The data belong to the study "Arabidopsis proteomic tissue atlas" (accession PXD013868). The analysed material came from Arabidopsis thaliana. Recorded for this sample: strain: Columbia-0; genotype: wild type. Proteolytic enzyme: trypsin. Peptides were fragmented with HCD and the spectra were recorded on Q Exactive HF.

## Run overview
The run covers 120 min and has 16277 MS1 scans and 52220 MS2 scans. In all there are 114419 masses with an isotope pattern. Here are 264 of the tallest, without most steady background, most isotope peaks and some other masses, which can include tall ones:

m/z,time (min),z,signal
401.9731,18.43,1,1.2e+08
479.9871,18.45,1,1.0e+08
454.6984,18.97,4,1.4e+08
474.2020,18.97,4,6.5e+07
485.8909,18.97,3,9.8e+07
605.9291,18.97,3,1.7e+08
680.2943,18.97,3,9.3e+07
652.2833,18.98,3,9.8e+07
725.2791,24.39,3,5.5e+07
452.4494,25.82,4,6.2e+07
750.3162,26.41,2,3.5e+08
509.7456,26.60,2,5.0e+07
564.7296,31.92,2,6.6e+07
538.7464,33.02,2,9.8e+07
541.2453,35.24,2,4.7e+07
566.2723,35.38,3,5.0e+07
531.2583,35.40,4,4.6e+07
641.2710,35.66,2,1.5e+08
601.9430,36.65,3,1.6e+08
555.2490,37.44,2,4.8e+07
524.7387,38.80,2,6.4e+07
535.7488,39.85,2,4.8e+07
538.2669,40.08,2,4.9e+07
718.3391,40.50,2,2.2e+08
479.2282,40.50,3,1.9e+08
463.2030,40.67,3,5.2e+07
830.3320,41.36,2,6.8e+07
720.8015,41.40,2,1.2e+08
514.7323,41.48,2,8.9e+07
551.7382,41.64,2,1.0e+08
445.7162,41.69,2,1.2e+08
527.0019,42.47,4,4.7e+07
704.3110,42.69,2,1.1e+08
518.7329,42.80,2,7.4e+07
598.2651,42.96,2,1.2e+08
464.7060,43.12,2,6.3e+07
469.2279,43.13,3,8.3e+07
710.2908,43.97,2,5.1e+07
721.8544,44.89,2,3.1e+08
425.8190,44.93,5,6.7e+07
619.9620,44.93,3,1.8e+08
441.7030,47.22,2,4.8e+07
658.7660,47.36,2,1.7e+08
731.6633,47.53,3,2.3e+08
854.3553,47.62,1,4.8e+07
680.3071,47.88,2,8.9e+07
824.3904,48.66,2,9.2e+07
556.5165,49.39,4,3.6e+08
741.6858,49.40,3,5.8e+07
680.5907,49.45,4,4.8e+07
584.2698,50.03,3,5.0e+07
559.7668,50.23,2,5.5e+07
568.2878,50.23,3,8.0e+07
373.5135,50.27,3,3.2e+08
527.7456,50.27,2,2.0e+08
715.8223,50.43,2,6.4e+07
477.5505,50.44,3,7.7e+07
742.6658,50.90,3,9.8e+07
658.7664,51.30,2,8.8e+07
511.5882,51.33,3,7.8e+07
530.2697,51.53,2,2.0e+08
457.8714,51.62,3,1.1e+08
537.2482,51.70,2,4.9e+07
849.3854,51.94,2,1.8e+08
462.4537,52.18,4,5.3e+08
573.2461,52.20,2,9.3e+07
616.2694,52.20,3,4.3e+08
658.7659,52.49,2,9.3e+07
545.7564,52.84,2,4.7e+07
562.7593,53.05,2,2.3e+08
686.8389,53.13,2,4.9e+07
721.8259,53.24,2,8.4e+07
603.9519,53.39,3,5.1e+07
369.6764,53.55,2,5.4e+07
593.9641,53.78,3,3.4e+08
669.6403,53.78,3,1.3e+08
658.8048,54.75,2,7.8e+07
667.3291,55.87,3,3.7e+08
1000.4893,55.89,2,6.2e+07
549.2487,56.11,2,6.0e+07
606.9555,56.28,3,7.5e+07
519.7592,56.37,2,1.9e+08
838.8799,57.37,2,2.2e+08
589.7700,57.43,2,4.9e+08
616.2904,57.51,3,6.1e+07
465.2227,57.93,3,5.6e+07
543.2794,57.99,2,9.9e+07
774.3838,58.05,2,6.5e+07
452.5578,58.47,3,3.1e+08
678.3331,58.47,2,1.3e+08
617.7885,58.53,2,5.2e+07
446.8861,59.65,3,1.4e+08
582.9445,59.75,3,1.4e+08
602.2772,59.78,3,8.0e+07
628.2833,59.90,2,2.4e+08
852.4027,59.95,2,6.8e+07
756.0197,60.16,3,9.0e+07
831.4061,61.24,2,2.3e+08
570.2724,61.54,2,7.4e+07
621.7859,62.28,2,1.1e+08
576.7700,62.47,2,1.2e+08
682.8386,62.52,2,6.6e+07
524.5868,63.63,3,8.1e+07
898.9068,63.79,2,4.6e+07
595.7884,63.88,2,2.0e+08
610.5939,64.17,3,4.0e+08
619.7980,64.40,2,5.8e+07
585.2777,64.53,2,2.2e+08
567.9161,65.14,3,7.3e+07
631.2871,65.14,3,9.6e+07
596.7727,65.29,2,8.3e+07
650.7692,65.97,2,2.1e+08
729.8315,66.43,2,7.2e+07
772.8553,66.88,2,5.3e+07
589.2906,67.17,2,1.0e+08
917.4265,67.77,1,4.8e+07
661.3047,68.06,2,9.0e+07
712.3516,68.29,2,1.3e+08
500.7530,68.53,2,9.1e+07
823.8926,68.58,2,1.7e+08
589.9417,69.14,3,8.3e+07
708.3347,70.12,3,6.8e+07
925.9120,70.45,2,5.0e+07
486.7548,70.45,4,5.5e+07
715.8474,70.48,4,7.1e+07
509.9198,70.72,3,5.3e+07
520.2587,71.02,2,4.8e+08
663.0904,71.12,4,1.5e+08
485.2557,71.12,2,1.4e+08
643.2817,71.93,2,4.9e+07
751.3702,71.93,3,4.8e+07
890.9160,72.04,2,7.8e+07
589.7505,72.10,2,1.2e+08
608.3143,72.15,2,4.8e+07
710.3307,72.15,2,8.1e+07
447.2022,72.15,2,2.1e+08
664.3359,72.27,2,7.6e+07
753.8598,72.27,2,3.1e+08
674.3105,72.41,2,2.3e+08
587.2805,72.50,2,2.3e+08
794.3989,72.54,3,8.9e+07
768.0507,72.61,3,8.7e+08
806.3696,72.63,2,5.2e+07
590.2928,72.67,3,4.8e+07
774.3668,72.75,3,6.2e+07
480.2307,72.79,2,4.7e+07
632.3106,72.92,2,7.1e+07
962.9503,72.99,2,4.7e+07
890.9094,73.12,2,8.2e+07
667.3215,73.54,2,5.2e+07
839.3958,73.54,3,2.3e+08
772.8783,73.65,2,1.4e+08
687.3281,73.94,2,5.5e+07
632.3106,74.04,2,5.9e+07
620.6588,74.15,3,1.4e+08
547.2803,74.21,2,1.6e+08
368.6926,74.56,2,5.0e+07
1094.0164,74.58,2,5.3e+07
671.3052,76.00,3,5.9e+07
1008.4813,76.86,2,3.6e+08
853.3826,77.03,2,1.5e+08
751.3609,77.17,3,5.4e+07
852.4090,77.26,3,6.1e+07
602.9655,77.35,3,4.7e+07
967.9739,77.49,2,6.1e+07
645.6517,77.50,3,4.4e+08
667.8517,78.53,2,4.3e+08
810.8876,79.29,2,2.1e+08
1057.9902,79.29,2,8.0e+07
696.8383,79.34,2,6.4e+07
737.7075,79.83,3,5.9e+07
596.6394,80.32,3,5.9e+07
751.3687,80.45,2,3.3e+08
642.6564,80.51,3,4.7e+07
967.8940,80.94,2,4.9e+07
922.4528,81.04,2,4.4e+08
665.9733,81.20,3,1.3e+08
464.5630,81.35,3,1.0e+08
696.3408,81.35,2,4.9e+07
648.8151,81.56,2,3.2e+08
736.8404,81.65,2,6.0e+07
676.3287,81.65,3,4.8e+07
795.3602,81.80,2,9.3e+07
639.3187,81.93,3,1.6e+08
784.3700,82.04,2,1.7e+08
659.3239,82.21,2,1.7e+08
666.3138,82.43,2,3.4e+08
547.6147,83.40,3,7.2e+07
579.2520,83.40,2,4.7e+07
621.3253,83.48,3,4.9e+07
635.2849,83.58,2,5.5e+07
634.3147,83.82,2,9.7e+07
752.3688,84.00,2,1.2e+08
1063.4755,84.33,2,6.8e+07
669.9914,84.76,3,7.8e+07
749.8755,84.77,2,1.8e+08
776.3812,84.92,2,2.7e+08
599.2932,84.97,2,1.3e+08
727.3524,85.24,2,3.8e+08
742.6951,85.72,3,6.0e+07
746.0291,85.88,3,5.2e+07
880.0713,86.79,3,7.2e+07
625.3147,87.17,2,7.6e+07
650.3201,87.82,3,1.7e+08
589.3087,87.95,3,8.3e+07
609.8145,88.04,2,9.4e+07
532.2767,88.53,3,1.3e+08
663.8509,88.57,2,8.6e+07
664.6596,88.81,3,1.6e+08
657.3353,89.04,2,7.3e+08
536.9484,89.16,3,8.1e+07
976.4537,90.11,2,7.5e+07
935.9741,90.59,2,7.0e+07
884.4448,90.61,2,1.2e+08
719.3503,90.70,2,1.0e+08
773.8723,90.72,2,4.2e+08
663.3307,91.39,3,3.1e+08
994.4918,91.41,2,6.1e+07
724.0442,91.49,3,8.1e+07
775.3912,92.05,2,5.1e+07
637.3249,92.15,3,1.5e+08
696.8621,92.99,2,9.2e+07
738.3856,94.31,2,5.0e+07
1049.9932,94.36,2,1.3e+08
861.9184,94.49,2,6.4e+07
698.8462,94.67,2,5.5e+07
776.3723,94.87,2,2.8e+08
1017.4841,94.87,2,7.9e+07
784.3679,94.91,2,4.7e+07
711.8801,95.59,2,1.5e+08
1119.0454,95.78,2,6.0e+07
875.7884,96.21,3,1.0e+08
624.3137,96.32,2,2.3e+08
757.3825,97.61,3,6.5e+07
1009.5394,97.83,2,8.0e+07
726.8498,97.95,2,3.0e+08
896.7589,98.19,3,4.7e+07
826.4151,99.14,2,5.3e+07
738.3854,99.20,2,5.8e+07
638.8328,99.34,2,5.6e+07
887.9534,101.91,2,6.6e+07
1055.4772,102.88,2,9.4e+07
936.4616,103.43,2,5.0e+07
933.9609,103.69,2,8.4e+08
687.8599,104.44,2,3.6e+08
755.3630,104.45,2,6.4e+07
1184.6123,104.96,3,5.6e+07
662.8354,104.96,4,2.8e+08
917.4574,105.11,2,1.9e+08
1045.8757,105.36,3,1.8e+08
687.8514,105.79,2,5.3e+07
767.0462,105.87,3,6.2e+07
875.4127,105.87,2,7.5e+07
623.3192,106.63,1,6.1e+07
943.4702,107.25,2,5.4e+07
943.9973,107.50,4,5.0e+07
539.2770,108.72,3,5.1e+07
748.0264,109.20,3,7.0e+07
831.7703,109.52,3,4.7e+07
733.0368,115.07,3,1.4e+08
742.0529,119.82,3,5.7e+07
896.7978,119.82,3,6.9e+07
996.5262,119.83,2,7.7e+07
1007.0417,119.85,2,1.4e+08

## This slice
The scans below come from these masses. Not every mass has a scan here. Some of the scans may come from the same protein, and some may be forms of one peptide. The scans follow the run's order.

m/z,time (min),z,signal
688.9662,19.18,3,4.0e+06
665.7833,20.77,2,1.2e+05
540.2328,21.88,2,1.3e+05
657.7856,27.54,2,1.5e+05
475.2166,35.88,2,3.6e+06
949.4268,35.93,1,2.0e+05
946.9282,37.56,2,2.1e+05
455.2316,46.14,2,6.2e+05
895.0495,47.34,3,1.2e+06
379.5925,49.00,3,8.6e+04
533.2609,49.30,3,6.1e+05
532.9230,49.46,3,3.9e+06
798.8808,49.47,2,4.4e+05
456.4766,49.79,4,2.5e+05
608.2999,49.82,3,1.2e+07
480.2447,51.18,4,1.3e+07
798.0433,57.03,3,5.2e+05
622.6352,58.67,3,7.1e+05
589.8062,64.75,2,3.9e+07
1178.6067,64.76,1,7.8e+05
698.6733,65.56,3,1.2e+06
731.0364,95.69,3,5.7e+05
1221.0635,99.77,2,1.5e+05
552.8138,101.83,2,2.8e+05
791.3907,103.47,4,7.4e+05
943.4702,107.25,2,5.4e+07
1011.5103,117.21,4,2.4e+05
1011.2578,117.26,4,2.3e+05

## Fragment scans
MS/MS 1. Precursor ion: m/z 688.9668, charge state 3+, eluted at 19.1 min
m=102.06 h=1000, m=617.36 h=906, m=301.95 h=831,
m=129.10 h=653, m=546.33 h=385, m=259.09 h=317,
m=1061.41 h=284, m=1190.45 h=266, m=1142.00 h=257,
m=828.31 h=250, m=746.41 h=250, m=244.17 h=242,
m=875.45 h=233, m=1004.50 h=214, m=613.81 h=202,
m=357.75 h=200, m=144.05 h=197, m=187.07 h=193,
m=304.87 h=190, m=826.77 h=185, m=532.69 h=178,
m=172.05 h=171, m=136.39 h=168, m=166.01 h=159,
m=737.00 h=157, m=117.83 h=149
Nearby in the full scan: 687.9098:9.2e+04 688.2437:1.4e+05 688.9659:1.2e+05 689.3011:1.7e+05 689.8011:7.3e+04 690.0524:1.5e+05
Fragment matches:
m/z 244.17: y2 +PK
m/z 546.33: y5 +SSK
m/z 617.36: y6 +A
m/z 746.41: y7 +E
m/z 875.45: y8 +E
m/z 1004.50: y9 +E
m/z 1061.41: b10
m/z 1190.45: b11 +E
m/z 129.10: y1-H2O
m/z 102.06: immonium E
Hits: {"KDSEDGNEGEEEEASSKPK": 0.90}

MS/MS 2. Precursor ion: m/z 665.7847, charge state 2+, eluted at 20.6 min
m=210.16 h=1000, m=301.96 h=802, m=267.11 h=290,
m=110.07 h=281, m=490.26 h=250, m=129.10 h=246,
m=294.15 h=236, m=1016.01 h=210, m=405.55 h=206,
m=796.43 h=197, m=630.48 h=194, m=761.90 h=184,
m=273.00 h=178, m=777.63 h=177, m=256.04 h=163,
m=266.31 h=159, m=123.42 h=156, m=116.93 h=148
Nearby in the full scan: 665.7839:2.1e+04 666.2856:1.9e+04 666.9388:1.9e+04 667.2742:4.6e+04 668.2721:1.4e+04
Fragment matches:
m/z 294.15: y2 +M(ox)K
m/z 490.26: y4 +PV
m/z 267.11: b2 +HE
m/z 129.10: y1-H2O
m/z 110.07: immonium H
Hits: {"HETQDDDPVM(ox)K": 0.90}

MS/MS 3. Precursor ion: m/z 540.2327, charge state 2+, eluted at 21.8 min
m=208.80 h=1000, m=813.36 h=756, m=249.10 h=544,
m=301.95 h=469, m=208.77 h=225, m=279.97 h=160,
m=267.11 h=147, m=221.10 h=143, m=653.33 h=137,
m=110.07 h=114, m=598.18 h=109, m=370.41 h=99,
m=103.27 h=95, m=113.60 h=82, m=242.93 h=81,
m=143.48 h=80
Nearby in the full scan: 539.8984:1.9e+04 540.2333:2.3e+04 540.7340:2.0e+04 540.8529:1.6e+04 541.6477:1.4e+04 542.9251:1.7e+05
Fragment matches:
m/z 653.33: y5
m/z 813.36: y6 +C(cam)
m/z 267.11: b2 +EH
m/z 249.10: b2-H2O
m/z 110.07: immonium H
Hits: {"EHC(cam)EYVSR": 0.90}

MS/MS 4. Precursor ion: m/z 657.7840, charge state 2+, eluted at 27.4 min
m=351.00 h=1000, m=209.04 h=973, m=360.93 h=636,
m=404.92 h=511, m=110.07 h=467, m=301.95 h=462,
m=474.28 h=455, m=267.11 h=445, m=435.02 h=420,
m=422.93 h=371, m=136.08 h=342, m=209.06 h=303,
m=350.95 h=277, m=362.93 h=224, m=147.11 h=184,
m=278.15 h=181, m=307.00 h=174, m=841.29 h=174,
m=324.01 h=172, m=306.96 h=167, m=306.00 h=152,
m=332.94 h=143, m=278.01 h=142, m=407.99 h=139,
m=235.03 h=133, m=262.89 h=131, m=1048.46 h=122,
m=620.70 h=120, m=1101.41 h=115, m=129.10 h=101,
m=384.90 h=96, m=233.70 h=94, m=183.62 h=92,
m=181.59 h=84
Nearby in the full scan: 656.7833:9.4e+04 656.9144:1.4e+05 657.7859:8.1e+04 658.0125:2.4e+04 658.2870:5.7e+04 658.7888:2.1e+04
Fragment matches:
m/z 147.11: y1 +K
m/z 278.15: y2 +M
m/z 474.28: y4 +PV
m/z 1048.46: y9
m/z 267.11: b2 +HE
m/z 841.29: b7
m/z 129.10: y1-H2O
m/z 110.07: immonium H
Hits: {"HETQDDDPVMK": 0.90}

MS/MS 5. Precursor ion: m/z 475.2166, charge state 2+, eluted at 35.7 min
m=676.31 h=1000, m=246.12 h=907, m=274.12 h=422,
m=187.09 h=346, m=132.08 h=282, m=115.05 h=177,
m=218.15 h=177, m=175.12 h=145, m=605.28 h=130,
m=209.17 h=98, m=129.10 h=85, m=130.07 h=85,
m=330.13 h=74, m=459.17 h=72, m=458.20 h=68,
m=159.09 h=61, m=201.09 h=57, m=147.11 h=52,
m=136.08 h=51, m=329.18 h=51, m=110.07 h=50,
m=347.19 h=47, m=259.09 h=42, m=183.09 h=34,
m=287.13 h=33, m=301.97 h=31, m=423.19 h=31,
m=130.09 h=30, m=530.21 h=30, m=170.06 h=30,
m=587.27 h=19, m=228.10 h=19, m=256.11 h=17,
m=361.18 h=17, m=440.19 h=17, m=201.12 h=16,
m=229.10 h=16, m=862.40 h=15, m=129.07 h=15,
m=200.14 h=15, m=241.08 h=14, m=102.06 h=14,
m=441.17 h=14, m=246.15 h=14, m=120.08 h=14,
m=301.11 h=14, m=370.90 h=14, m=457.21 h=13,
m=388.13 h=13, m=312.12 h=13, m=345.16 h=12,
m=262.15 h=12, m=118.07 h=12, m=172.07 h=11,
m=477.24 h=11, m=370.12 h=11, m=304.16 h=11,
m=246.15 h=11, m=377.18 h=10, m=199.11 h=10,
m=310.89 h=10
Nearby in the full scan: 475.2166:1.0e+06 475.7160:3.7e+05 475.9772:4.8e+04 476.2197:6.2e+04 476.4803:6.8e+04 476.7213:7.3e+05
Fragment matches:
m/z 147.11: y1 +K
m/z 218.15: y2 +A
m/z 347.19: y3 +E
m/z 605.28: y5 +EE
m/z 676.31: y6 +A
m/z 862.40: y7 +W
m/z 274.12: b2 +SW
m/z 345.16: b3 +A
m/z 129.10: y1-H2O
m/z 130.09: y1-NH3
m/z 200.14: y2-H2O
m/z 201.12: y2-NH3
m/z 329.18: y3-H2O
m/z 587.27: y5-H2O
m/z 423.19: y7-NH3++
m/z 256.11: b2-H2O
m/z 246.12: a2
m/z 201.09: internal-AE
m/z 241.08: internal-EE-H2O
m/z 259.09: internal-EE
m/z 312.12: internal-AEE-H2O
m/z 330.13: internal-AEE
m/z 370.12: internal-EEE-H2O
m/z 388.13: internal-EEE
m/z 459.17: internal-AEEE
m/z 102.06: immonium E
m/z 159.09: immonium W
Hits: {"SWAEEEAK": 0.99}

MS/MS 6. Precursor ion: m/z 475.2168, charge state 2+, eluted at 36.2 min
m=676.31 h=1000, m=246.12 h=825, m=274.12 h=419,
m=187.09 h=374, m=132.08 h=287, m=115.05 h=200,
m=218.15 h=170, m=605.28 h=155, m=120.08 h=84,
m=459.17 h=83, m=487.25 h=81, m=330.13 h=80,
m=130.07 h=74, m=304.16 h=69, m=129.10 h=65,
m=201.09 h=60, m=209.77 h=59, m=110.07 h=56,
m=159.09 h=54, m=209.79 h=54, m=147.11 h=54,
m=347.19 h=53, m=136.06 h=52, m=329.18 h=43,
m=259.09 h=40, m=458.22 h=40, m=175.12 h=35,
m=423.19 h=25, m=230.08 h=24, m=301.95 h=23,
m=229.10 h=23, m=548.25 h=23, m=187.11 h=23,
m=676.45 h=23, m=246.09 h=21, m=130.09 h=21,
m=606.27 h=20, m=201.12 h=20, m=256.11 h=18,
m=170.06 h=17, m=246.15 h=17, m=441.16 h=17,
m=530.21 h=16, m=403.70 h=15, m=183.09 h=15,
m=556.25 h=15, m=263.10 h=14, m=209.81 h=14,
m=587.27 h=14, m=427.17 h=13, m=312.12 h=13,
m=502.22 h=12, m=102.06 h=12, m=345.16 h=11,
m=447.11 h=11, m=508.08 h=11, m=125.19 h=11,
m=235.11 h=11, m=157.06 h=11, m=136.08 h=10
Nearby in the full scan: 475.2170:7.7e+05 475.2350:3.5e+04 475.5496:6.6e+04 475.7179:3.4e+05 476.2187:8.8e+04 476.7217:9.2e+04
The same precursor as scan 5. Recurring here: scan 5's b2, b3, y1, y2, y3, y5 and y6.
Fragment matches:
m/z 147.11: y1 +K
m/z 218.15: y2 +A
m/z 347.19: y3 +E
m/z 605.28: y5 +EE
m/z 676.31: y6 +A
m/z 274.12: b2 +SW
m/z 345.16: b3 +A
m/z 129.10: y1-H2O
m/z 130.09: y1-NH3
m/z 201.12: y2-NH3
m/z 329.18: y3-H2O
m/z 458.22: y4-H2O
m/z 587.27: y5-H2O
m/z 423.19: y7-NH3++
m/z 256.11: b2-H2O
m/z 246.12: a2
m/z 201.09: internal-AE
m/z 259.09: internal-EE
m/z 312.12: internal-AEE-H2O
m/z 330.13: internal-AEE
m/z 459.17: internal-AEEE
m/z 102.06: immonium E
m/z 159.09: immonium W
Hits: {"SWAEEEAK": 0.99}

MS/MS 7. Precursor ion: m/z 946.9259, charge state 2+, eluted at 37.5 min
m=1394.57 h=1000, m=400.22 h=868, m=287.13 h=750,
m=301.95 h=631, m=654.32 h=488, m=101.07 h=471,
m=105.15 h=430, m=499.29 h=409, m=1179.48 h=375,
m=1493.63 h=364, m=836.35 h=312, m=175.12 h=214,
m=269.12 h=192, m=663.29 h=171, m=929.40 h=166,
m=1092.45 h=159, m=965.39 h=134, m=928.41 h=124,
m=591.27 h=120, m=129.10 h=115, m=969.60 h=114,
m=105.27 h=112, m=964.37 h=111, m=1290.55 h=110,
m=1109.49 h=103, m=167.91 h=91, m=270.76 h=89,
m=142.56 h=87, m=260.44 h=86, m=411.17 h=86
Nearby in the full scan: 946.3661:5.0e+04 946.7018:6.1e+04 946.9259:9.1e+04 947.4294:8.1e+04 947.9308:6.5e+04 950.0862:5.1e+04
Fragment matches:
m/z 175.12: y1 +R
m/z 663.29: y5
m/z 1092.45: y9
m/z 1179.48: y10 +S
m/z 1394.57: y12 +SQ
m/z 1493.63: y13 +V
m/z 287.13: b3 +ASQ
m/z 400.22: b4 +L
m/z 499.29: b5 +V
m/z 269.12: b3-H2O
m/z 101.07: immonium Q
Hits: {"ASQLVSQSQEGDEEETR": 0.90}

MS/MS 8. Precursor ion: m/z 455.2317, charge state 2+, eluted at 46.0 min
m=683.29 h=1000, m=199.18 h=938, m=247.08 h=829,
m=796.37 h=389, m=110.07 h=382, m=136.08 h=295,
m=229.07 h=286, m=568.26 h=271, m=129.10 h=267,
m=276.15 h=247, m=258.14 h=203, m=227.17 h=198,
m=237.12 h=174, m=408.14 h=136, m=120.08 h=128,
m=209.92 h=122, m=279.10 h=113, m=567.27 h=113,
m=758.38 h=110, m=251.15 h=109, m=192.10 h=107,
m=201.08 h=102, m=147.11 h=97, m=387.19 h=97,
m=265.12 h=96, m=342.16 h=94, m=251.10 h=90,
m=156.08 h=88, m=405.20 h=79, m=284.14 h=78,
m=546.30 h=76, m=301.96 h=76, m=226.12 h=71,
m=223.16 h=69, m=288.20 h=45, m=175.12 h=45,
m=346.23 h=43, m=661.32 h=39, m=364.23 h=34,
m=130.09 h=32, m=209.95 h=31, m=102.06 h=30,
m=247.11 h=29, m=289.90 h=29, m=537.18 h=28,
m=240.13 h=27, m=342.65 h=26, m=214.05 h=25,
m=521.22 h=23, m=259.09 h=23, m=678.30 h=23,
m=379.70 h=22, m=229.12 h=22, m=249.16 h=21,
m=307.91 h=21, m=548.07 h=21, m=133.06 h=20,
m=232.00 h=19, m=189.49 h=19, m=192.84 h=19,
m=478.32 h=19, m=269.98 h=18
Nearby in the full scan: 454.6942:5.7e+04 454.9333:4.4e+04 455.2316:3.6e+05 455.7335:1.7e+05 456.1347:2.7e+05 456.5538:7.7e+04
Fragment matches:
m/z 147.11: y1 +K
m/z 276.15: y2 +E
m/z 405.20: y3 +E
m/z 568.26: y4 +Y
m/z 683.29: y5 +D
m/z 796.37: y6 +L
m/z 227.17: b2 +LL
m/z 129.10: y1-H2O
m/z 130.09: y1-NH3
m/z 258.14: y2-H2O
m/z 387.19: y3-H2O
m/z 199.18: a2
m/z 229.12: internal-LD
m/z 251.10: internal-DY-CO
m/z 259.09: internal-EE
m/z 279.10: internal-DY
m/z 408.14: internal-DYE
m/z 521.22: internal-LDYE
m/z 537.18: internal-DYEE
m/z 102.06: immonium E
m/z 136.08: immonium Y
Hits: {"LLDYEEK": 0.99}

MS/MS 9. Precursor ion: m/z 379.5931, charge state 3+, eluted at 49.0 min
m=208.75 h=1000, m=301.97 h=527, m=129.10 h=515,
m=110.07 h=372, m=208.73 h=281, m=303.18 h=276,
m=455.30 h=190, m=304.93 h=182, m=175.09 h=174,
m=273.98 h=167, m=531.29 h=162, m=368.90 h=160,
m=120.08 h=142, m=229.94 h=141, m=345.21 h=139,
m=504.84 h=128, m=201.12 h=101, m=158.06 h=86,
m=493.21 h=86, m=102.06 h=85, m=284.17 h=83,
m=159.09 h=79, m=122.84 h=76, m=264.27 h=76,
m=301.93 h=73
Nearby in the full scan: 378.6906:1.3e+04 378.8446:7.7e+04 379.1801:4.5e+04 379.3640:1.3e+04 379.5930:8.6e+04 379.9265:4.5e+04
Fragment matches:
m/z 455.30: y8++
m/z 504.84: y9++ +V
Hits: {"KVIAALLRPR": 0.60}

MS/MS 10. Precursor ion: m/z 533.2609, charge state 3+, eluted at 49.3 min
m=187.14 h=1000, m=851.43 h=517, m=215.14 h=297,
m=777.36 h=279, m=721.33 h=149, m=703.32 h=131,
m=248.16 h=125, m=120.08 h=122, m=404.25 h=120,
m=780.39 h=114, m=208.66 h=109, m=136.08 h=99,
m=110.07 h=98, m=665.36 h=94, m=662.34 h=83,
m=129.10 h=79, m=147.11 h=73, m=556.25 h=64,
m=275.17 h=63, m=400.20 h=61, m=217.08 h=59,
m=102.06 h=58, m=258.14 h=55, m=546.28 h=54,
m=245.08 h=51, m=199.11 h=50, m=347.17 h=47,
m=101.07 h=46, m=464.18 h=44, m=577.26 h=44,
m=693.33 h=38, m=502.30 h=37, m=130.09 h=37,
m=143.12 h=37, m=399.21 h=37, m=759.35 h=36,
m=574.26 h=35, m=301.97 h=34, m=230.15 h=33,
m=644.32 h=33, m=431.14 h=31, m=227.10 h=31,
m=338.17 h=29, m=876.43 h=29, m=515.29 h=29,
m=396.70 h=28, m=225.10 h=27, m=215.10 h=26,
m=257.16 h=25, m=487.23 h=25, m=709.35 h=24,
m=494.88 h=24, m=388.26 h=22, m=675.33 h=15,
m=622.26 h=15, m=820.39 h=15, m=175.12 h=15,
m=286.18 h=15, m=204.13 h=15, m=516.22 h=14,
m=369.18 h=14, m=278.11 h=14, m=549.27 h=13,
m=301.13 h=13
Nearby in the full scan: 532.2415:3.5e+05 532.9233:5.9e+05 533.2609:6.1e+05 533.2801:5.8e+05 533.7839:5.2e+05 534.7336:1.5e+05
Fragment matches:
m/z 147.11: y1 +K
m/z 248.16: y2 +T
m/z 404.25: y4 +GV
m/z 662.34: y6 +EE
m/z 777.36: y7 +D
m/z 876.43: y8 +V
m/z 400.20: b3 +VYH
m/z 487.23: b4 +S
m/z 574.26: b5 +S
m/z 721.33: b6 +F
m/z 820.39: b7 +V
m/z 129.10: y1-H2O
m/z 130.09: y1-NH3
m/z 230.15: y2-H2O
m/z 515.29: y5-H2O
m/z 258.14: y5-H2O++
m/z 644.32: y6-H2O
m/z 759.35: y7-H2O
m/z 556.25: b5-H2O
m/z 703.32: b6-H2O
m/z 693.33: a6
m/z 431.14: internal-DEEG
m/z 102.06: immonium E
m/z 110.07: immonium H
m/z 120.08: immonium F
m/z 136.08: immonium Y
Hits: {"VYHSSFVDEEGVTK with an M+1 precursor": 0.99}

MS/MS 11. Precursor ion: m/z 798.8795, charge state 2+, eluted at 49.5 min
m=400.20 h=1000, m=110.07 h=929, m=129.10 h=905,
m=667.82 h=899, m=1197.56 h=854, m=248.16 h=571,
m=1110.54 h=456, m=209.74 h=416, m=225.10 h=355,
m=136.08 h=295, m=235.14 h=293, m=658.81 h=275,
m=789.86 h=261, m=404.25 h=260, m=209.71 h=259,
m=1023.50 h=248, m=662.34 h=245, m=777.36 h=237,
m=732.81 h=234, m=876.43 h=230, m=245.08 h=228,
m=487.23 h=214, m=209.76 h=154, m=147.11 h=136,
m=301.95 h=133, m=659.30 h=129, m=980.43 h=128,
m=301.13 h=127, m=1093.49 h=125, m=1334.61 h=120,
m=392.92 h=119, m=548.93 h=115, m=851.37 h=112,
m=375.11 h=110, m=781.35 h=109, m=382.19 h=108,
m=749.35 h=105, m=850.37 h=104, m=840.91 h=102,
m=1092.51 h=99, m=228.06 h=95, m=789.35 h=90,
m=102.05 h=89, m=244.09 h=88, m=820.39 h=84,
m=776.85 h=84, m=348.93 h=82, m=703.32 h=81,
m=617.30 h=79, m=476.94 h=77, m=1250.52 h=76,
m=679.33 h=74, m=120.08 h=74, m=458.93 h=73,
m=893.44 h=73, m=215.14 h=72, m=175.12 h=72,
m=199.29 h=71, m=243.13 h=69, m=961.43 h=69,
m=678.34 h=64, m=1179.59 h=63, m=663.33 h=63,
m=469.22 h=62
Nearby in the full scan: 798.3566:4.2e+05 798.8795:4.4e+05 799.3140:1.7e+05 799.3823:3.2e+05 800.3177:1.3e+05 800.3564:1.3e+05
Fragment matches:
m/z 147.11: y1 +K
m/z 248.16: y2 +T
m/z 404.25: y4 +GV
m/z 662.34: y6 +EE
m/z 777.36: y7 +D
m/z 876.43: y8 +V
m/z 1023.50: y9 +F
m/z 1110.54: y10 +S
m/z 1197.56: y11 +S
m/z 1334.61: y12 +H
m/z 667.82: y12++
m/z 749.35: y13++ +Y
m/z 400.20: b3 +VYH
m/z 487.23: b4 +S
m/z 820.39: b7 +SFV
m/z 1250.52: b11
m/z 129.10: y1-H2O
m/z 1092.51: y10-H2O
m/z 1093.49: y10-NH3
m/z 658.81: y12-H2O++
m/z 659.30: y12-NH3++
m/z 382.19: b3-H2O
m/z 469.22: b4-H2O
m/z 703.32: b6-H2O
m/z 235.14: a2
m/z 225.10: internal-HS
m/z 245.08: internal-DE
m/z 301.13: internal-YH
m/z 102.05: immonium E
m/z 110.07: immonium H
m/z 120.08: immonium F
m/z 136.08: immonium Y
Hits: {"VYHSSFVDEEGVTK": 0.99}

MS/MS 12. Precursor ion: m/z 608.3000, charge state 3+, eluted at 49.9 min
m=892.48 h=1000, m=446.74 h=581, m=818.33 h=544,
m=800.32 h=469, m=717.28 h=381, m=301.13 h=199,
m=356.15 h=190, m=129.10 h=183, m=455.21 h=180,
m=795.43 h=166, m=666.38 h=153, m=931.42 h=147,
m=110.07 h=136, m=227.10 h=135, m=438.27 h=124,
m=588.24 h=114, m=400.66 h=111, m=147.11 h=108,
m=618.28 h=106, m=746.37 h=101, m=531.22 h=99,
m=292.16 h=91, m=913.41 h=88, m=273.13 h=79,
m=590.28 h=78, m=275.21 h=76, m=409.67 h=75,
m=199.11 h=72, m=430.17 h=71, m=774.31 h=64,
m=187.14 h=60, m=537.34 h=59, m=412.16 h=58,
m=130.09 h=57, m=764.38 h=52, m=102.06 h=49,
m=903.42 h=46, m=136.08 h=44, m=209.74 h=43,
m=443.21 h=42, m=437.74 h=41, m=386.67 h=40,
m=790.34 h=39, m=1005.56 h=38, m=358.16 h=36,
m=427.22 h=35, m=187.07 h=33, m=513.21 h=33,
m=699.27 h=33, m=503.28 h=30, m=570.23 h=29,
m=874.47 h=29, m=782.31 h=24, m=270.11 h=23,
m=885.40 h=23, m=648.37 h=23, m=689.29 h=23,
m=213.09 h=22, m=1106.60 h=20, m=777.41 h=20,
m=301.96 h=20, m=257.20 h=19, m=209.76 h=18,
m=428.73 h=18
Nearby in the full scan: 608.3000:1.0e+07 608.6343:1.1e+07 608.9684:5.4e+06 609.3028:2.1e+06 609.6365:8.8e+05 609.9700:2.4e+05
Fragment matches:
m/z 147.11: y1 +K
m/z 275.21: y2 +K
m/z 438.27: y3 +Y
m/z 537.34: y4 +V
m/z 666.38: y5 +E
m/z 795.43: y6 +E
m/z 892.48: y7 +P
m/z 446.74: y7++
m/z 1005.56: y8 +L
m/z 503.28: y8++
m/z 301.13: b2 +HY
m/z 430.17: b3 +E
m/z 531.22: b4 +T
m/z 588.24: b5 +G
m/z 717.28: b6 +E
m/z 818.33: b7 +T
m/z 409.67: b7++
m/z 931.42: b8 +L
m/z 129.10: y1-H2O
m/z 130.09: y1-NH3
m/z 257.20: y2-H2O
m/z 648.37: y5-H2O
m/z 777.41: y6-H2O
m/z 874.47: y7-H2O
m/z 437.74: y7-H2O++
m/z 412.16: b3-H2O
m/z 513.21: b4-H2O
m/z 570.23: b5-H2O
m/z 699.27: b6-H2O
m/z 800.32: b7-H2O
m/z 400.66: b7-H2O++
m/z 913.41: b8-H2O
m/z 273.13: a2
m/z 689.29: a6
m/z 790.34: a7
m/z 903.42: a8
m/z 187.07: internal-GE
m/z 199.11: internal-PE-CO
m/z 227.10: internal-PE
m/z 292.16: internal-YK
m/z 356.15: internal-PEE
m/z 358.16: internal-EEV
m/z 455.21: internal-PEEV
m/z 618.28: internal-PEEVY
m/z 746.37: internal-PEEVYK
m/z 102.06: immonium E
m/z 110.07: immonium H
m/z 136.08: immonium Y
Hits: {"HYETGETLPEEVYKK": 0.99}

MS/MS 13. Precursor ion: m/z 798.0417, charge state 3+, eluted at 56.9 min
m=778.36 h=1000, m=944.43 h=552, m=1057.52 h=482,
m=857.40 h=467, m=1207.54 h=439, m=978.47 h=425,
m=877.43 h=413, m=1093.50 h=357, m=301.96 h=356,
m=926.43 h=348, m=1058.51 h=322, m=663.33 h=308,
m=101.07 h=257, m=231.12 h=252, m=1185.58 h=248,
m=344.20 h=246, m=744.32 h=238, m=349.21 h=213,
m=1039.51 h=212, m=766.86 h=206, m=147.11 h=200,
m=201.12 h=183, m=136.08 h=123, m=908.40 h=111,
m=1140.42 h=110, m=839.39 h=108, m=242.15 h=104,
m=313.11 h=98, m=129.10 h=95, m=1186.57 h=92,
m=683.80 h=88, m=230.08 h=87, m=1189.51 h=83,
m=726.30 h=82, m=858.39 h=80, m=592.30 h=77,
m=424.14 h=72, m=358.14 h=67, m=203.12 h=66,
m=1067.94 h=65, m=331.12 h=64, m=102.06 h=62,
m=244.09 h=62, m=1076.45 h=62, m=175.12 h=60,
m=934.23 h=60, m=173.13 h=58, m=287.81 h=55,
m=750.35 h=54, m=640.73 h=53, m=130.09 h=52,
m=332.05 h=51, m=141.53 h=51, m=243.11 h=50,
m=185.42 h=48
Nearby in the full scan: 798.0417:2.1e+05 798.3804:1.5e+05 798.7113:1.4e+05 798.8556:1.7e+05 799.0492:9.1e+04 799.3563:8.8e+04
Fragment matches:
m/z 147.11: y1 +K
m/z 349.21: y3 +TT
m/z 592.30: y5 +NE
m/z 663.33: y6 +A
m/z 778.36: y7 +D
m/z 877.43: y8 +V
m/z 978.47: y9 +T
m/z 1093.50: y10 +D
m/z 1207.54: y11 +N
m/z 744.32: b6
m/z 857.40: b7 +I
m/z 944.43: b8 +S
m/z 1057.52: b9 +L
m/z 1185.58: b10 +Q
m/z 129.10: y1-H2O
m/z 130.09: y1-NH3
m/z 231.12: y4-NH3++
m/z 1058.51: y19-H2O++
m/z 726.30: b6-H2O
m/z 839.39: b7-H2O
m/z 926.43: b8-H2O
m/z 1039.51: b9-H2O
m/z 102.06: a1
m/z 173.13: internal-IS-CO
m/z 201.12: internal-IS
m/z 230.08: internal-ND
m/z 242.15: internal-LQ
m/z 244.09: internal-NE
m/z 313.11: internal-NDT-H2O
m/z 331.12: internal-NDT
m/z 358.14: internal-QND
m/z 101.07: immonium Q
Hits: {"EEVRDDISLQNDTVDANETTK": 0.99}

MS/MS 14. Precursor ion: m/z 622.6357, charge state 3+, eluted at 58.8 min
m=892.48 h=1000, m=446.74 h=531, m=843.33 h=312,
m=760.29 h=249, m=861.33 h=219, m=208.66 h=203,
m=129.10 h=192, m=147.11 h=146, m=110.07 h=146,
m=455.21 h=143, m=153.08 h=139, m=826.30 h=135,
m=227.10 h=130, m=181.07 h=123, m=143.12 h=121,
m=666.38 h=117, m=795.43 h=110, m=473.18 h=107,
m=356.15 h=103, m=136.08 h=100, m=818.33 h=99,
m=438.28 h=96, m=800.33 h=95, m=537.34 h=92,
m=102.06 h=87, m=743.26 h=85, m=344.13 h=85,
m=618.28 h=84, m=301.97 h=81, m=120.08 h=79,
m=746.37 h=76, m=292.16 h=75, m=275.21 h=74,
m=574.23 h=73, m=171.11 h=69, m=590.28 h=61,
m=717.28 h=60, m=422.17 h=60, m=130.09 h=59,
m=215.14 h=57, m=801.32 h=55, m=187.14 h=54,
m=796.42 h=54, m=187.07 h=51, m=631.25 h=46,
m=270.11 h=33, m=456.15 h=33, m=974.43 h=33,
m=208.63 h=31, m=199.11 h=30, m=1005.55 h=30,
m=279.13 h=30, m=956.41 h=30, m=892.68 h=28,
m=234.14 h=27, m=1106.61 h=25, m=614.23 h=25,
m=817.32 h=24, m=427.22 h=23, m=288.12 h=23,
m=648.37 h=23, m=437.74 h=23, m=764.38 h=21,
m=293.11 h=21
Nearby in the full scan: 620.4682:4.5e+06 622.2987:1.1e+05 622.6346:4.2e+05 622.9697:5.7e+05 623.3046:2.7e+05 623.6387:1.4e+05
Compared with scan 12, the neutral mass is about 43.01 Da heavier. Recurring here: scan 12's y2, y3, y4, y5, y6, y7, y7++ and y8. Moved by the same mass: scan 12's b2 to 344.13, b3 to 473.18, b4 to 574.23, b5 to 631.25, b6 to 760.29.
Fragment matches:
m/z 147.11: y1 +K
m/z 275.21: y2 +K
m/z 438.28: y3 +Y
m/z 537.34: y4 +V
m/z 666.38: y5 +E
m/z 795.43: y6 +E
m/z 892.48: y7 +P
m/z 446.74: y7++
m/z 1005.55: y8 +L
m/z 1106.61: y9 +T
m/z 181.07: b1 +(carb)-H
m/z 344.13: b2 +Y
m/z 473.18: b3 +E
m/z 574.23: b4 +T
m/z 631.25: b5 +G
m/z 760.29: b6 +E
m/z 861.33: b7 +T
m/z 974.43: b8 +L
m/z 129.10: y1-H2O
m/z 130.09: y1-NH3
m/z 648.37: y5-H2O
m/z 437.74: y7-H2O++
m/z 843.33: b7-H2O
m/z 422.17: b7-H2O++
m/z 956.41: b8-H2O
m/z 153.08: a1
m/z 187.07: internal-GE
m/z 187.14: internal-TL-CO
m/z 199.11: internal-PE-CO
m/z 215.14: internal-TL
m/z 227.10: internal-PE
m/z 270.11: internal-ETG-H2O
m/z 288.12: internal-ETG
m/z 292.16: internal-YK
m/z 293.11: internal-YE
m/z 356.15: internal-PEE
m/z 455.21: internal-PEEV
m/z 618.28: internal-PEEVY
m/z 746.37: internal-PEEVYK
m/z 102.06: immonium E
m/z 110.07: immonium H
m/z 136.08: immonium Y
Hits: {"(carb)-HYETGETLPEEVYKK": 0.90}

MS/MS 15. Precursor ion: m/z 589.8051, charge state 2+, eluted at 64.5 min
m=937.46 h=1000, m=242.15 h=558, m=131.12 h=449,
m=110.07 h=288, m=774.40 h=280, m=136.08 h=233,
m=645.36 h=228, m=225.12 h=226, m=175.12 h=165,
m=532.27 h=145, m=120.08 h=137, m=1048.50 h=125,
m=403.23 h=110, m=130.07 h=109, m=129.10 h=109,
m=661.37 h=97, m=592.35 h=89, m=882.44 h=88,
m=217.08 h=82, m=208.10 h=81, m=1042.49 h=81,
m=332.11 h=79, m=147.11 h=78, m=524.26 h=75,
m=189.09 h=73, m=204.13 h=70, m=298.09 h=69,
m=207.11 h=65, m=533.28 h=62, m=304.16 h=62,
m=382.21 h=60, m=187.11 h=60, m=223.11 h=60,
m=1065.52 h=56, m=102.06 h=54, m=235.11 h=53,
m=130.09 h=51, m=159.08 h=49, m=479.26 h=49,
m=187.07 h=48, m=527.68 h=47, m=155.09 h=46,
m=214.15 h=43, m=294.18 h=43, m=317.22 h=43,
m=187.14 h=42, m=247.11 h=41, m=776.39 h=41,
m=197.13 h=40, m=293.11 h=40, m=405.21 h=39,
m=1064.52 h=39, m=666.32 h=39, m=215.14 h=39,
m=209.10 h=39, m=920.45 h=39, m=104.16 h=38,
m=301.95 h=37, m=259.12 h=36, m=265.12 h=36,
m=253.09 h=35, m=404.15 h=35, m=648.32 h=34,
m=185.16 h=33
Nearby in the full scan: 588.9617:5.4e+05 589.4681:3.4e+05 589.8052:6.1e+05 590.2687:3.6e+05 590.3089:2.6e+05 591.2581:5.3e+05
Fragment matches:
m/z 175.12: y1 +R
m/z 304.16: y2 +E
m/z 403.23: y3 +V
m/z 532.27: y4 +E
m/z 645.36: y5 +L
m/z 774.40: y6 +E
m/z 937.46: y7 +Y
m/z 1065.52: y8 +Q
m/z 242.15: b2 +LQ
m/z 405.21: b3 +Y
m/z 776.39: b6 +ELE
m/z 920.45: y7-NH3
m/z 1048.50: y8-NH3
m/z 524.26: y8-H2O++
m/z 225.12: b2-NH3
m/z 214.15: a2
m/z 265.12: internal-YE-CO
m/z 293.11: internal-YE
m/z 102.06: immonium E
m/z 136.08: immonium Y
Hits: {"LQYELEVER": 0.99}

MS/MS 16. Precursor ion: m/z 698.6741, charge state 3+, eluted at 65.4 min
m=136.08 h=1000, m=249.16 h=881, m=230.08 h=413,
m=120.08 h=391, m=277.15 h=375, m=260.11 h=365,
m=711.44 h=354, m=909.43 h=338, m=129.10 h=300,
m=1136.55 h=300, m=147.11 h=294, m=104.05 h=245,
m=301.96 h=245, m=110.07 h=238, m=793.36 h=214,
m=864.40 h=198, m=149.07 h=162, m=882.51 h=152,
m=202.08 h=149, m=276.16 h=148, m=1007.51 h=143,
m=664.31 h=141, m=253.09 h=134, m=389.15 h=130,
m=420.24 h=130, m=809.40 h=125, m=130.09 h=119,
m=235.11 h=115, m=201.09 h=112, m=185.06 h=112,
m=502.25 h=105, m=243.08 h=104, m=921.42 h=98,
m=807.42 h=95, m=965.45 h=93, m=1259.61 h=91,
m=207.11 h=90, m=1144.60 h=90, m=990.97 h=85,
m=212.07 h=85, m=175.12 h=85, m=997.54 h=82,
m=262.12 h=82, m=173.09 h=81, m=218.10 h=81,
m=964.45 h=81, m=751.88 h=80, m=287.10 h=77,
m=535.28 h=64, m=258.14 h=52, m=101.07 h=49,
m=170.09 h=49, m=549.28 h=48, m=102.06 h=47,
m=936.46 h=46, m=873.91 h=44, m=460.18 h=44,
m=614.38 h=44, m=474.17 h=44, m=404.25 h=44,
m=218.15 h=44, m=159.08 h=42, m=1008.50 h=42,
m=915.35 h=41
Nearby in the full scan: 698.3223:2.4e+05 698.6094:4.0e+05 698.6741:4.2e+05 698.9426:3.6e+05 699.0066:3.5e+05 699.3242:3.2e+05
Fragment matches:
m/z 147.11: y1 +K
m/z 276.16: y2 +E
m/z 404.25: y3 +K
m/z 614.38: y5 +PL
m/z 711.44: y6 +P
m/z 882.51: y8 +GN
m/z 997.54: y9 +N(deam)
m/z 1144.60: y10 +F
m/z 1259.61: y11 +D
m/z 751.88: y14++ +GSV
m/z 809.40: y15++ +D
m/z 873.91: y16++ +E
m/z 909.43: y17++ +A
m/z 990.97: y18++ +Y
m/z 277.15: b2 +LY
m/z 129.10: y1-H2O
m/z 130.09: y1-NH3
m/z 258.14: y2-H2O
m/z 965.45: b18-H2O++
m/z 249.16: a2
m/z 173.09: internal-AE-CO
m/z 201.09: internal-AE
m/z 207.11: internal-YA-CO
m/z 235.11: internal-YA
m/z 287.10: internal-N(deam)GN
m/z 102.06: immonium E
m/z 120.08: immonium F
m/z 136.08: immonium Y
Hits: {"LYAEDGSVDFN(deam)GNPPLKEK": 0.98}

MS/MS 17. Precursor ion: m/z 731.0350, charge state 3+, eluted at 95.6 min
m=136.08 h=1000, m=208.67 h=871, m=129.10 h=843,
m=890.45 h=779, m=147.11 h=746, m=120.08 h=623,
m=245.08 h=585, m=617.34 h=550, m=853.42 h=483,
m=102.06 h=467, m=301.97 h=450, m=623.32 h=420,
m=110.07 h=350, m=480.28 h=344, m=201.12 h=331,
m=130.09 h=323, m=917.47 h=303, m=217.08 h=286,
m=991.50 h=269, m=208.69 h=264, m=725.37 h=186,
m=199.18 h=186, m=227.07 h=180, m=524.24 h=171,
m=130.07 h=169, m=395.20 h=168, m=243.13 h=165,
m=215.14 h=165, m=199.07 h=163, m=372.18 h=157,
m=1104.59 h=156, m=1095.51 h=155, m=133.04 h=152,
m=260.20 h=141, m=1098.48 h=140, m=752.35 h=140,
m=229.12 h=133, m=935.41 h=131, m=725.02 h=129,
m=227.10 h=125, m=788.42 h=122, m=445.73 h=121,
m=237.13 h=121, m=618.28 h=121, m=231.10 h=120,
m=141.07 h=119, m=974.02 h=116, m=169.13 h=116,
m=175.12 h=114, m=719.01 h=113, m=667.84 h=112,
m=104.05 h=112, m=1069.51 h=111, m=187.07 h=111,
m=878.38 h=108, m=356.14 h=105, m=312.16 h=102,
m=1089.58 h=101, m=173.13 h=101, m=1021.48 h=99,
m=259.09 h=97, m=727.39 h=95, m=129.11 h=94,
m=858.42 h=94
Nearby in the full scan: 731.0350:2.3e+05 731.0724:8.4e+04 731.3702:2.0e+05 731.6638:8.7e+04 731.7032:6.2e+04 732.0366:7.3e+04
Fragment matches:
m/z 147.11: y1 +K
m/z 260.20: y2 +L
m/z 480.28: y4 +GY
m/z 617.34: y5 +H
m/z 890.45: y7 +C(cam)I
m/z 445.73: y7++
m/z 991.50: y8 +T
m/z 1104.59: y9 +L
m/z 667.84: y11++ +TE
m/z 788.42: y13++ +LK
m/z 917.47: y15++ +EE
m/z 974.02: y16++ +L
m/z 245.08: b2 +ED
m/z 129.10: y1-H2O
m/z 130.09: y1-NH3
m/z 227.07: b2-H2O
m/z 1069.51: b9-H2O
m/z 102.06: a1
m/z 217.08: a2
m/z 725.02: parent-H2O+++
m/z 725.37: parent-NH3+++
m/z 201.12: internal-DL-CO
m/z 215.14: internal-LT
m/z 229.12: internal-DL
m/z 231.10: internal-TE
m/z 243.13: internal-LE
m/z 259.09: internal-EE
m/z 372.18: internal-LEE
m/z 110.07: immonium H
m/z 133.04: immonium C(cam)
m/z 136.08: immonium Y
Hits: {"EDLEELKTELTC(cam)IHGYLK": 0.99}
Probably co-isolated: KPESEYGSGYGGQTEVEYGR (3+, m/z 731.66): y1 175.12, y3 395.20, y4 524.24, y5 623.32, y6 752.35, b8 878.38, b9 935.41, y10 1095.51, b10 1098.48

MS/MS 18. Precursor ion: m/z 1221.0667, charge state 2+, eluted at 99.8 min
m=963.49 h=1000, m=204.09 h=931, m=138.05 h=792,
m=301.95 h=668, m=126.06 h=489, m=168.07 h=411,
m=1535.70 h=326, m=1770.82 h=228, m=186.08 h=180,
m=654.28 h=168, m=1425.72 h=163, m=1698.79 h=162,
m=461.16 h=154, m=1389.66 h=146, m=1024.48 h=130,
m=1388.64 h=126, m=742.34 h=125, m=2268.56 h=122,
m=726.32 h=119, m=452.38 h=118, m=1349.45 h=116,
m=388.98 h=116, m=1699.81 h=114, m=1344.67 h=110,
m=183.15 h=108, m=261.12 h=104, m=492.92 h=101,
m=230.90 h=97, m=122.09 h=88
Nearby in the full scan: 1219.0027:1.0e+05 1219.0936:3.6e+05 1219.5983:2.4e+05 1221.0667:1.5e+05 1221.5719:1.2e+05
Fragment matches:
m/z 963.49: y8
m/z 1388.64: y11 +YFD
m/z 1535.70: y12 +F
m/z 1698.79: y13 +Y
m/z 461.16: b5
m/z 742.34: b8 +PIA
m/z 654.28: b7-NH3
Hits: {"DSSGNPIAYFYFDPYSRPSEK with an M+1 precursor": 0.90}

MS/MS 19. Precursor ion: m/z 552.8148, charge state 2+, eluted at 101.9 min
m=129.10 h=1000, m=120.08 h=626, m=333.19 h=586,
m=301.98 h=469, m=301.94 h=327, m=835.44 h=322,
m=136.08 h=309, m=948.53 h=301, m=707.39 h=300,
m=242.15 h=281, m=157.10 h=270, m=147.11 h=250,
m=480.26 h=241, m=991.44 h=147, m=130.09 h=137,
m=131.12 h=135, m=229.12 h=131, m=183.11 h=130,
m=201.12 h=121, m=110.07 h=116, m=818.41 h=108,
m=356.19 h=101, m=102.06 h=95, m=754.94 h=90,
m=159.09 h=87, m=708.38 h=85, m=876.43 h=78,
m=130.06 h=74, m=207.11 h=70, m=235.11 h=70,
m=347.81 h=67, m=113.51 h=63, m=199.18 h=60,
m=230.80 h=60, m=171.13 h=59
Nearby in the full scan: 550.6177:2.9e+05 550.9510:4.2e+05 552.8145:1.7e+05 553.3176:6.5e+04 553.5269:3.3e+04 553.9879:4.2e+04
Fragment matches:
m/z 147.11: y1 +K
m/z 333.19: y2 +W
m/z 480.26: y3 +F
m/z 707.39: y5 +NL
m/z 835.44: y6 +Q
m/z 948.53: y7 +L
m/z 157.10: b2 +GV
m/z 130.09: y1-NH3
m/z 818.41: y6-NH3
m/z 129.10: a2
m/z 242.15: internal-LQ
m/z 356.19: internal-LQN
m/z 120.08: immonium F
m/z 159.09: immonium W
Hits: {"GVLQNLFWK": 0.99}

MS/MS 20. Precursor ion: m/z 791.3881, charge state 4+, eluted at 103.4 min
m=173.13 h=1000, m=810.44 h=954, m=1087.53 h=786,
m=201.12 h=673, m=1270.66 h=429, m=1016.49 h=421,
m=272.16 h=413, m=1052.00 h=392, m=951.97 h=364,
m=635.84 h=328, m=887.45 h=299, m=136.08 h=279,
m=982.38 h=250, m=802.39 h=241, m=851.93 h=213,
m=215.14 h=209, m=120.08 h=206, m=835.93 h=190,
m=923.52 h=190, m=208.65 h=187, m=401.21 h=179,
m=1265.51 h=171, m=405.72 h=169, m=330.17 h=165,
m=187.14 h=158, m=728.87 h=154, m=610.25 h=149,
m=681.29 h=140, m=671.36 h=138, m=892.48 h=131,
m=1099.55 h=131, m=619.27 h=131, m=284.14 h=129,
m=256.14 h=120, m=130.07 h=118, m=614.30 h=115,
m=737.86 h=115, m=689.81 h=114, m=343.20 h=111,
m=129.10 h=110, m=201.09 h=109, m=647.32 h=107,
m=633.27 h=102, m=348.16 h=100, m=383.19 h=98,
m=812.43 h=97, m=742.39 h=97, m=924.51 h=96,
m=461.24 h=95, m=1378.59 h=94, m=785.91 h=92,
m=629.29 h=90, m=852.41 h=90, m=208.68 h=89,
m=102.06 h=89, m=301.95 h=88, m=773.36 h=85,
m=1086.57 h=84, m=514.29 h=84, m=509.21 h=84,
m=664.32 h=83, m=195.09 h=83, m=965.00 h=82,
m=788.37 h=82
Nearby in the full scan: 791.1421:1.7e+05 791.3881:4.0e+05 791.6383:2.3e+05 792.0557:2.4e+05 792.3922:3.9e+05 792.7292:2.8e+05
Fragment matches:
m/z 614.30: y5
m/z 810.44: y7 +PV
m/z 405.72: y7++
m/z 923.52: y8 +L
m/z 1086.57: y9 +Y
m/z 1270.66: y11 +PS
m/z 635.84: y11++
m/z 671.36: y12++ +A
m/z 728.87: y13++ +D
m/z 835.93: y15++ +TL
m/z 892.48: y16++ +I
m/z 195.09: b2 +GH
m/z 509.21: b5 +ENA
m/z 610.25: b6 +T
m/z 681.29: b7 +A
m/z 982.38: b10 +EN(deam)G
m/z 1265.51: b12 +PW
m/z 633.27: b12++
m/z 1378.59: b13 +I
m/z 689.81: b13++
m/z 129.10: y1-H2O
m/z 201.12: y2-NH3
m/z 788.37: b15-NH3++
m/z 330.17: internal-TLD
m/z 348.16: internal-PSY
m/z 461.24: internal-PSYL
m/z 664.32: internal-PVMQHA
m/z 102.06: immonium E
m/z 136.08: immonium Y
Hits: {"GHENATAEN(deam)GPWIITLDAPSYLPVMQHAK with an M+1 precursor": 0.90}

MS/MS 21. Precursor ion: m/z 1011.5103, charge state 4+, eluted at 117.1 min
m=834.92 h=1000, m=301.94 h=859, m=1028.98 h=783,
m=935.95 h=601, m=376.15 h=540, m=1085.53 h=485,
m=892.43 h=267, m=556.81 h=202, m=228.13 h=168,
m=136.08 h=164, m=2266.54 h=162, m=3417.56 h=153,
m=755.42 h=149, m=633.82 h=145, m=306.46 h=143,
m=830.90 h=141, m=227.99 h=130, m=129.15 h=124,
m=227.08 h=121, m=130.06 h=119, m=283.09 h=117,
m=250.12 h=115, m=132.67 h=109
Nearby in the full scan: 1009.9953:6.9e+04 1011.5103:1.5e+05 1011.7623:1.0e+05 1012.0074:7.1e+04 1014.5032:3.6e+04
Fragment matches:
m/z 556.81: y10++
m/z 834.92: y15++
m/z 892.43: y16++ +D
m/z 935.95: y17++ +S
m/z 1028.98: y18++ +W
m/z 1085.53: y19++ +L
Hits: {"IERPITM(ox)DAGSLVLMDLLWSDPTENDSIEGLRPNAR with an M+2 precursor": 0.35, "IERPITMDAGSLVLM(ox)DLLWSDPTENDSIEGLRPNAR with an M+2 precursor": 0.25}

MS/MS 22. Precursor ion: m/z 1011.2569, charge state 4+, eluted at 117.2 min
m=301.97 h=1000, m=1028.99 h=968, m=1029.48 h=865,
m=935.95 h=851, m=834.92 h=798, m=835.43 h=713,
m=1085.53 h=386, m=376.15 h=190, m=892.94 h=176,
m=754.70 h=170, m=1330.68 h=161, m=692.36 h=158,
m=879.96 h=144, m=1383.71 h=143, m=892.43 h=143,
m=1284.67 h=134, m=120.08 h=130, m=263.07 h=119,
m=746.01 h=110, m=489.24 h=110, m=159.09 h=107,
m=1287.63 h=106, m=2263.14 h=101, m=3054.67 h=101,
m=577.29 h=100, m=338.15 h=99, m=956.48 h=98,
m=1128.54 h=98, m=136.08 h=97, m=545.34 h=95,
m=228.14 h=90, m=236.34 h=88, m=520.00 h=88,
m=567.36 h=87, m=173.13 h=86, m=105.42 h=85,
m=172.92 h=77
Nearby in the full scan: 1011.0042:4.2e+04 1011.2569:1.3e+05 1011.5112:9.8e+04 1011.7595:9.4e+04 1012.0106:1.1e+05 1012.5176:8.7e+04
Fragment matches:
m/z 834.92: y15++
m/z 892.43: y16++ +D
m/z 935.95: y17++ +S
m/z 1028.99: y18++ +W
m/z 1085.53: y19++ +L
m/z 956.48: b8
m/z 1284.67: b12
m/z 1383.71: b13 +V
m/z 692.36: b13++
m/z 879.96: b16++ +LM(ox)D
m/z 577.29: b11-H2O++
m/z 263.07: internal-M(ox)D
m/z 376.15: internal-LM(ox)D
m/z 489.24: internal-LM(ox)DL
m/z 159.09: immonium W
m/z 892.94: y16++ 13C
Hits: {"IERPITMDAGSLVLM(ox)DLLWSDPTENDSIEGLRPNAR with an M+1 precursor": 0.90}

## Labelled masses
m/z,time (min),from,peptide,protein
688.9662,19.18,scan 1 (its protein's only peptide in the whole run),KDSEDGNEGEEEEASSKPK,T18B16.120 (rests on one peptide)
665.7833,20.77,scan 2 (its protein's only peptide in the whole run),HETQDDDPVM(ox)K,RPM1-interacting protein 4 (RIN4) family protein (A0A1P8BGZ5) (rests on one peptide)
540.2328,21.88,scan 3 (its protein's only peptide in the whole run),EHC(cam)EYVSR,hypothetical protein (A0A384L2A9) (rests on one peptide)
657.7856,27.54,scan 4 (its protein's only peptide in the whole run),HETQDDDPVMK,RPM1-interacting protein 4 (RIN4) family protein (A0A1P8BGZ5) (rests on one peptide)
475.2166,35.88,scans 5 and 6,SWAEEEAK,SLH domain-containing protein (A0A654G3J9)
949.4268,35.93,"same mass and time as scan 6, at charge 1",SWAEEEAK,SLH domain-containing protein (A0A654G3J9)
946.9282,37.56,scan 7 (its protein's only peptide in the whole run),ASQLVSQSQEGDEEETR,BHLH110 (rests on one peptide)
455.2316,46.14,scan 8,LLDYEEK,RPP13
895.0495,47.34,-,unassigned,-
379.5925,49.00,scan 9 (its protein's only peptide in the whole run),KVIAALLRPR (uncertain),"BSL1, if the peptide is right (rests on one peptide)"
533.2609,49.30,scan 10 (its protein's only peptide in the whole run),VYHSSFVDEEGVTK with an M+1 precursor,ARPC3 (rests on one peptide)
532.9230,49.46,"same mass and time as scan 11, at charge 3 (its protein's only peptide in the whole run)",VYHSSFVDEEGVTK,ARPC3 (rests on one peptide)
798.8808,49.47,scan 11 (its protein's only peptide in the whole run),VYHSSFVDEEGVTK,ARPC3 (rests on one peptide)
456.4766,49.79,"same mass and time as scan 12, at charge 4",HYETGETLPEEVYKK,OOP
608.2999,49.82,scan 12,HYETGETLPEEVYKK,OOP
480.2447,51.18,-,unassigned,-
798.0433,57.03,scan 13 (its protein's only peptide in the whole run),EEVRDDISLQNDTVDANETTK,Uncharacterized protein (A0A654EEG3) (rests on one peptide)
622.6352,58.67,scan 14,(carb)-HYETGETLPEEVYKK,OOP
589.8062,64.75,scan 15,LQYELEVER,SLH domain-containing protein (A0A654G3J9)
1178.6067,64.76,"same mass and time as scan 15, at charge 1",LQYELEVER,SLH domain-containing protein (A0A654G3J9)
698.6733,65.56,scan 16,LYAEDGSVDFN(deam)GNPPLKEK,NPF8.3
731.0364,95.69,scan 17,EDLEELKTELTC(cam)IHGYLK,RPP13
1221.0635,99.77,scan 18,DSSGNPIAYFYFDPYSRPSEK with an M+1 precursor,OOP
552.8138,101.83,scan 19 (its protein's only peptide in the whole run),GVLQNLFWK,Diphthamide biosynthesis protein 3 (Q9XIM2) (rests on one peptide)
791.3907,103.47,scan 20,GHENATAEN(deam)GPWIITLDAPSYLPVMQHAK with an M+1 precursor,OOP
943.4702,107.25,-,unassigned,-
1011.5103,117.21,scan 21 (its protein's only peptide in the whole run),IERPITM(ox)DAGSLVLMDLLWSDPTENDSIEGLRPNAR with an M+2 precursor (only a guess),"BSL1, if the peptide is right (rests on one peptide)"
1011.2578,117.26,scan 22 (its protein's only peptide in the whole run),IERPITMDAGSLVLM(ox)DLLWSDPTENDSIEGLRPNAR with an M+1 precursor,BSL1 (rests on one peptide)

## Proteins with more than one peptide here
- Scans 5, 6 and 15: 2 peptides of SLH domain-containing protein (AN1_LOCUS23128, A0A654G3J9). These scans cover residues 769-777 and 785-792 of its 946 residues.
- Scans 8 and 17: 2 peptides of Disease resistance protein RPP13 (RPP13, Q9M667). These scans cover residues 29-46 and 177-183 of its 835 residues.
- Scans 12, 14, 18 and 20: 3 peptides of Organellar oligopeptidase A, chloroplastic/mitochondrial (OOP, Q94AM1). These scans cover residues 300-328, 496-516 and 623-637 of its 791 residues.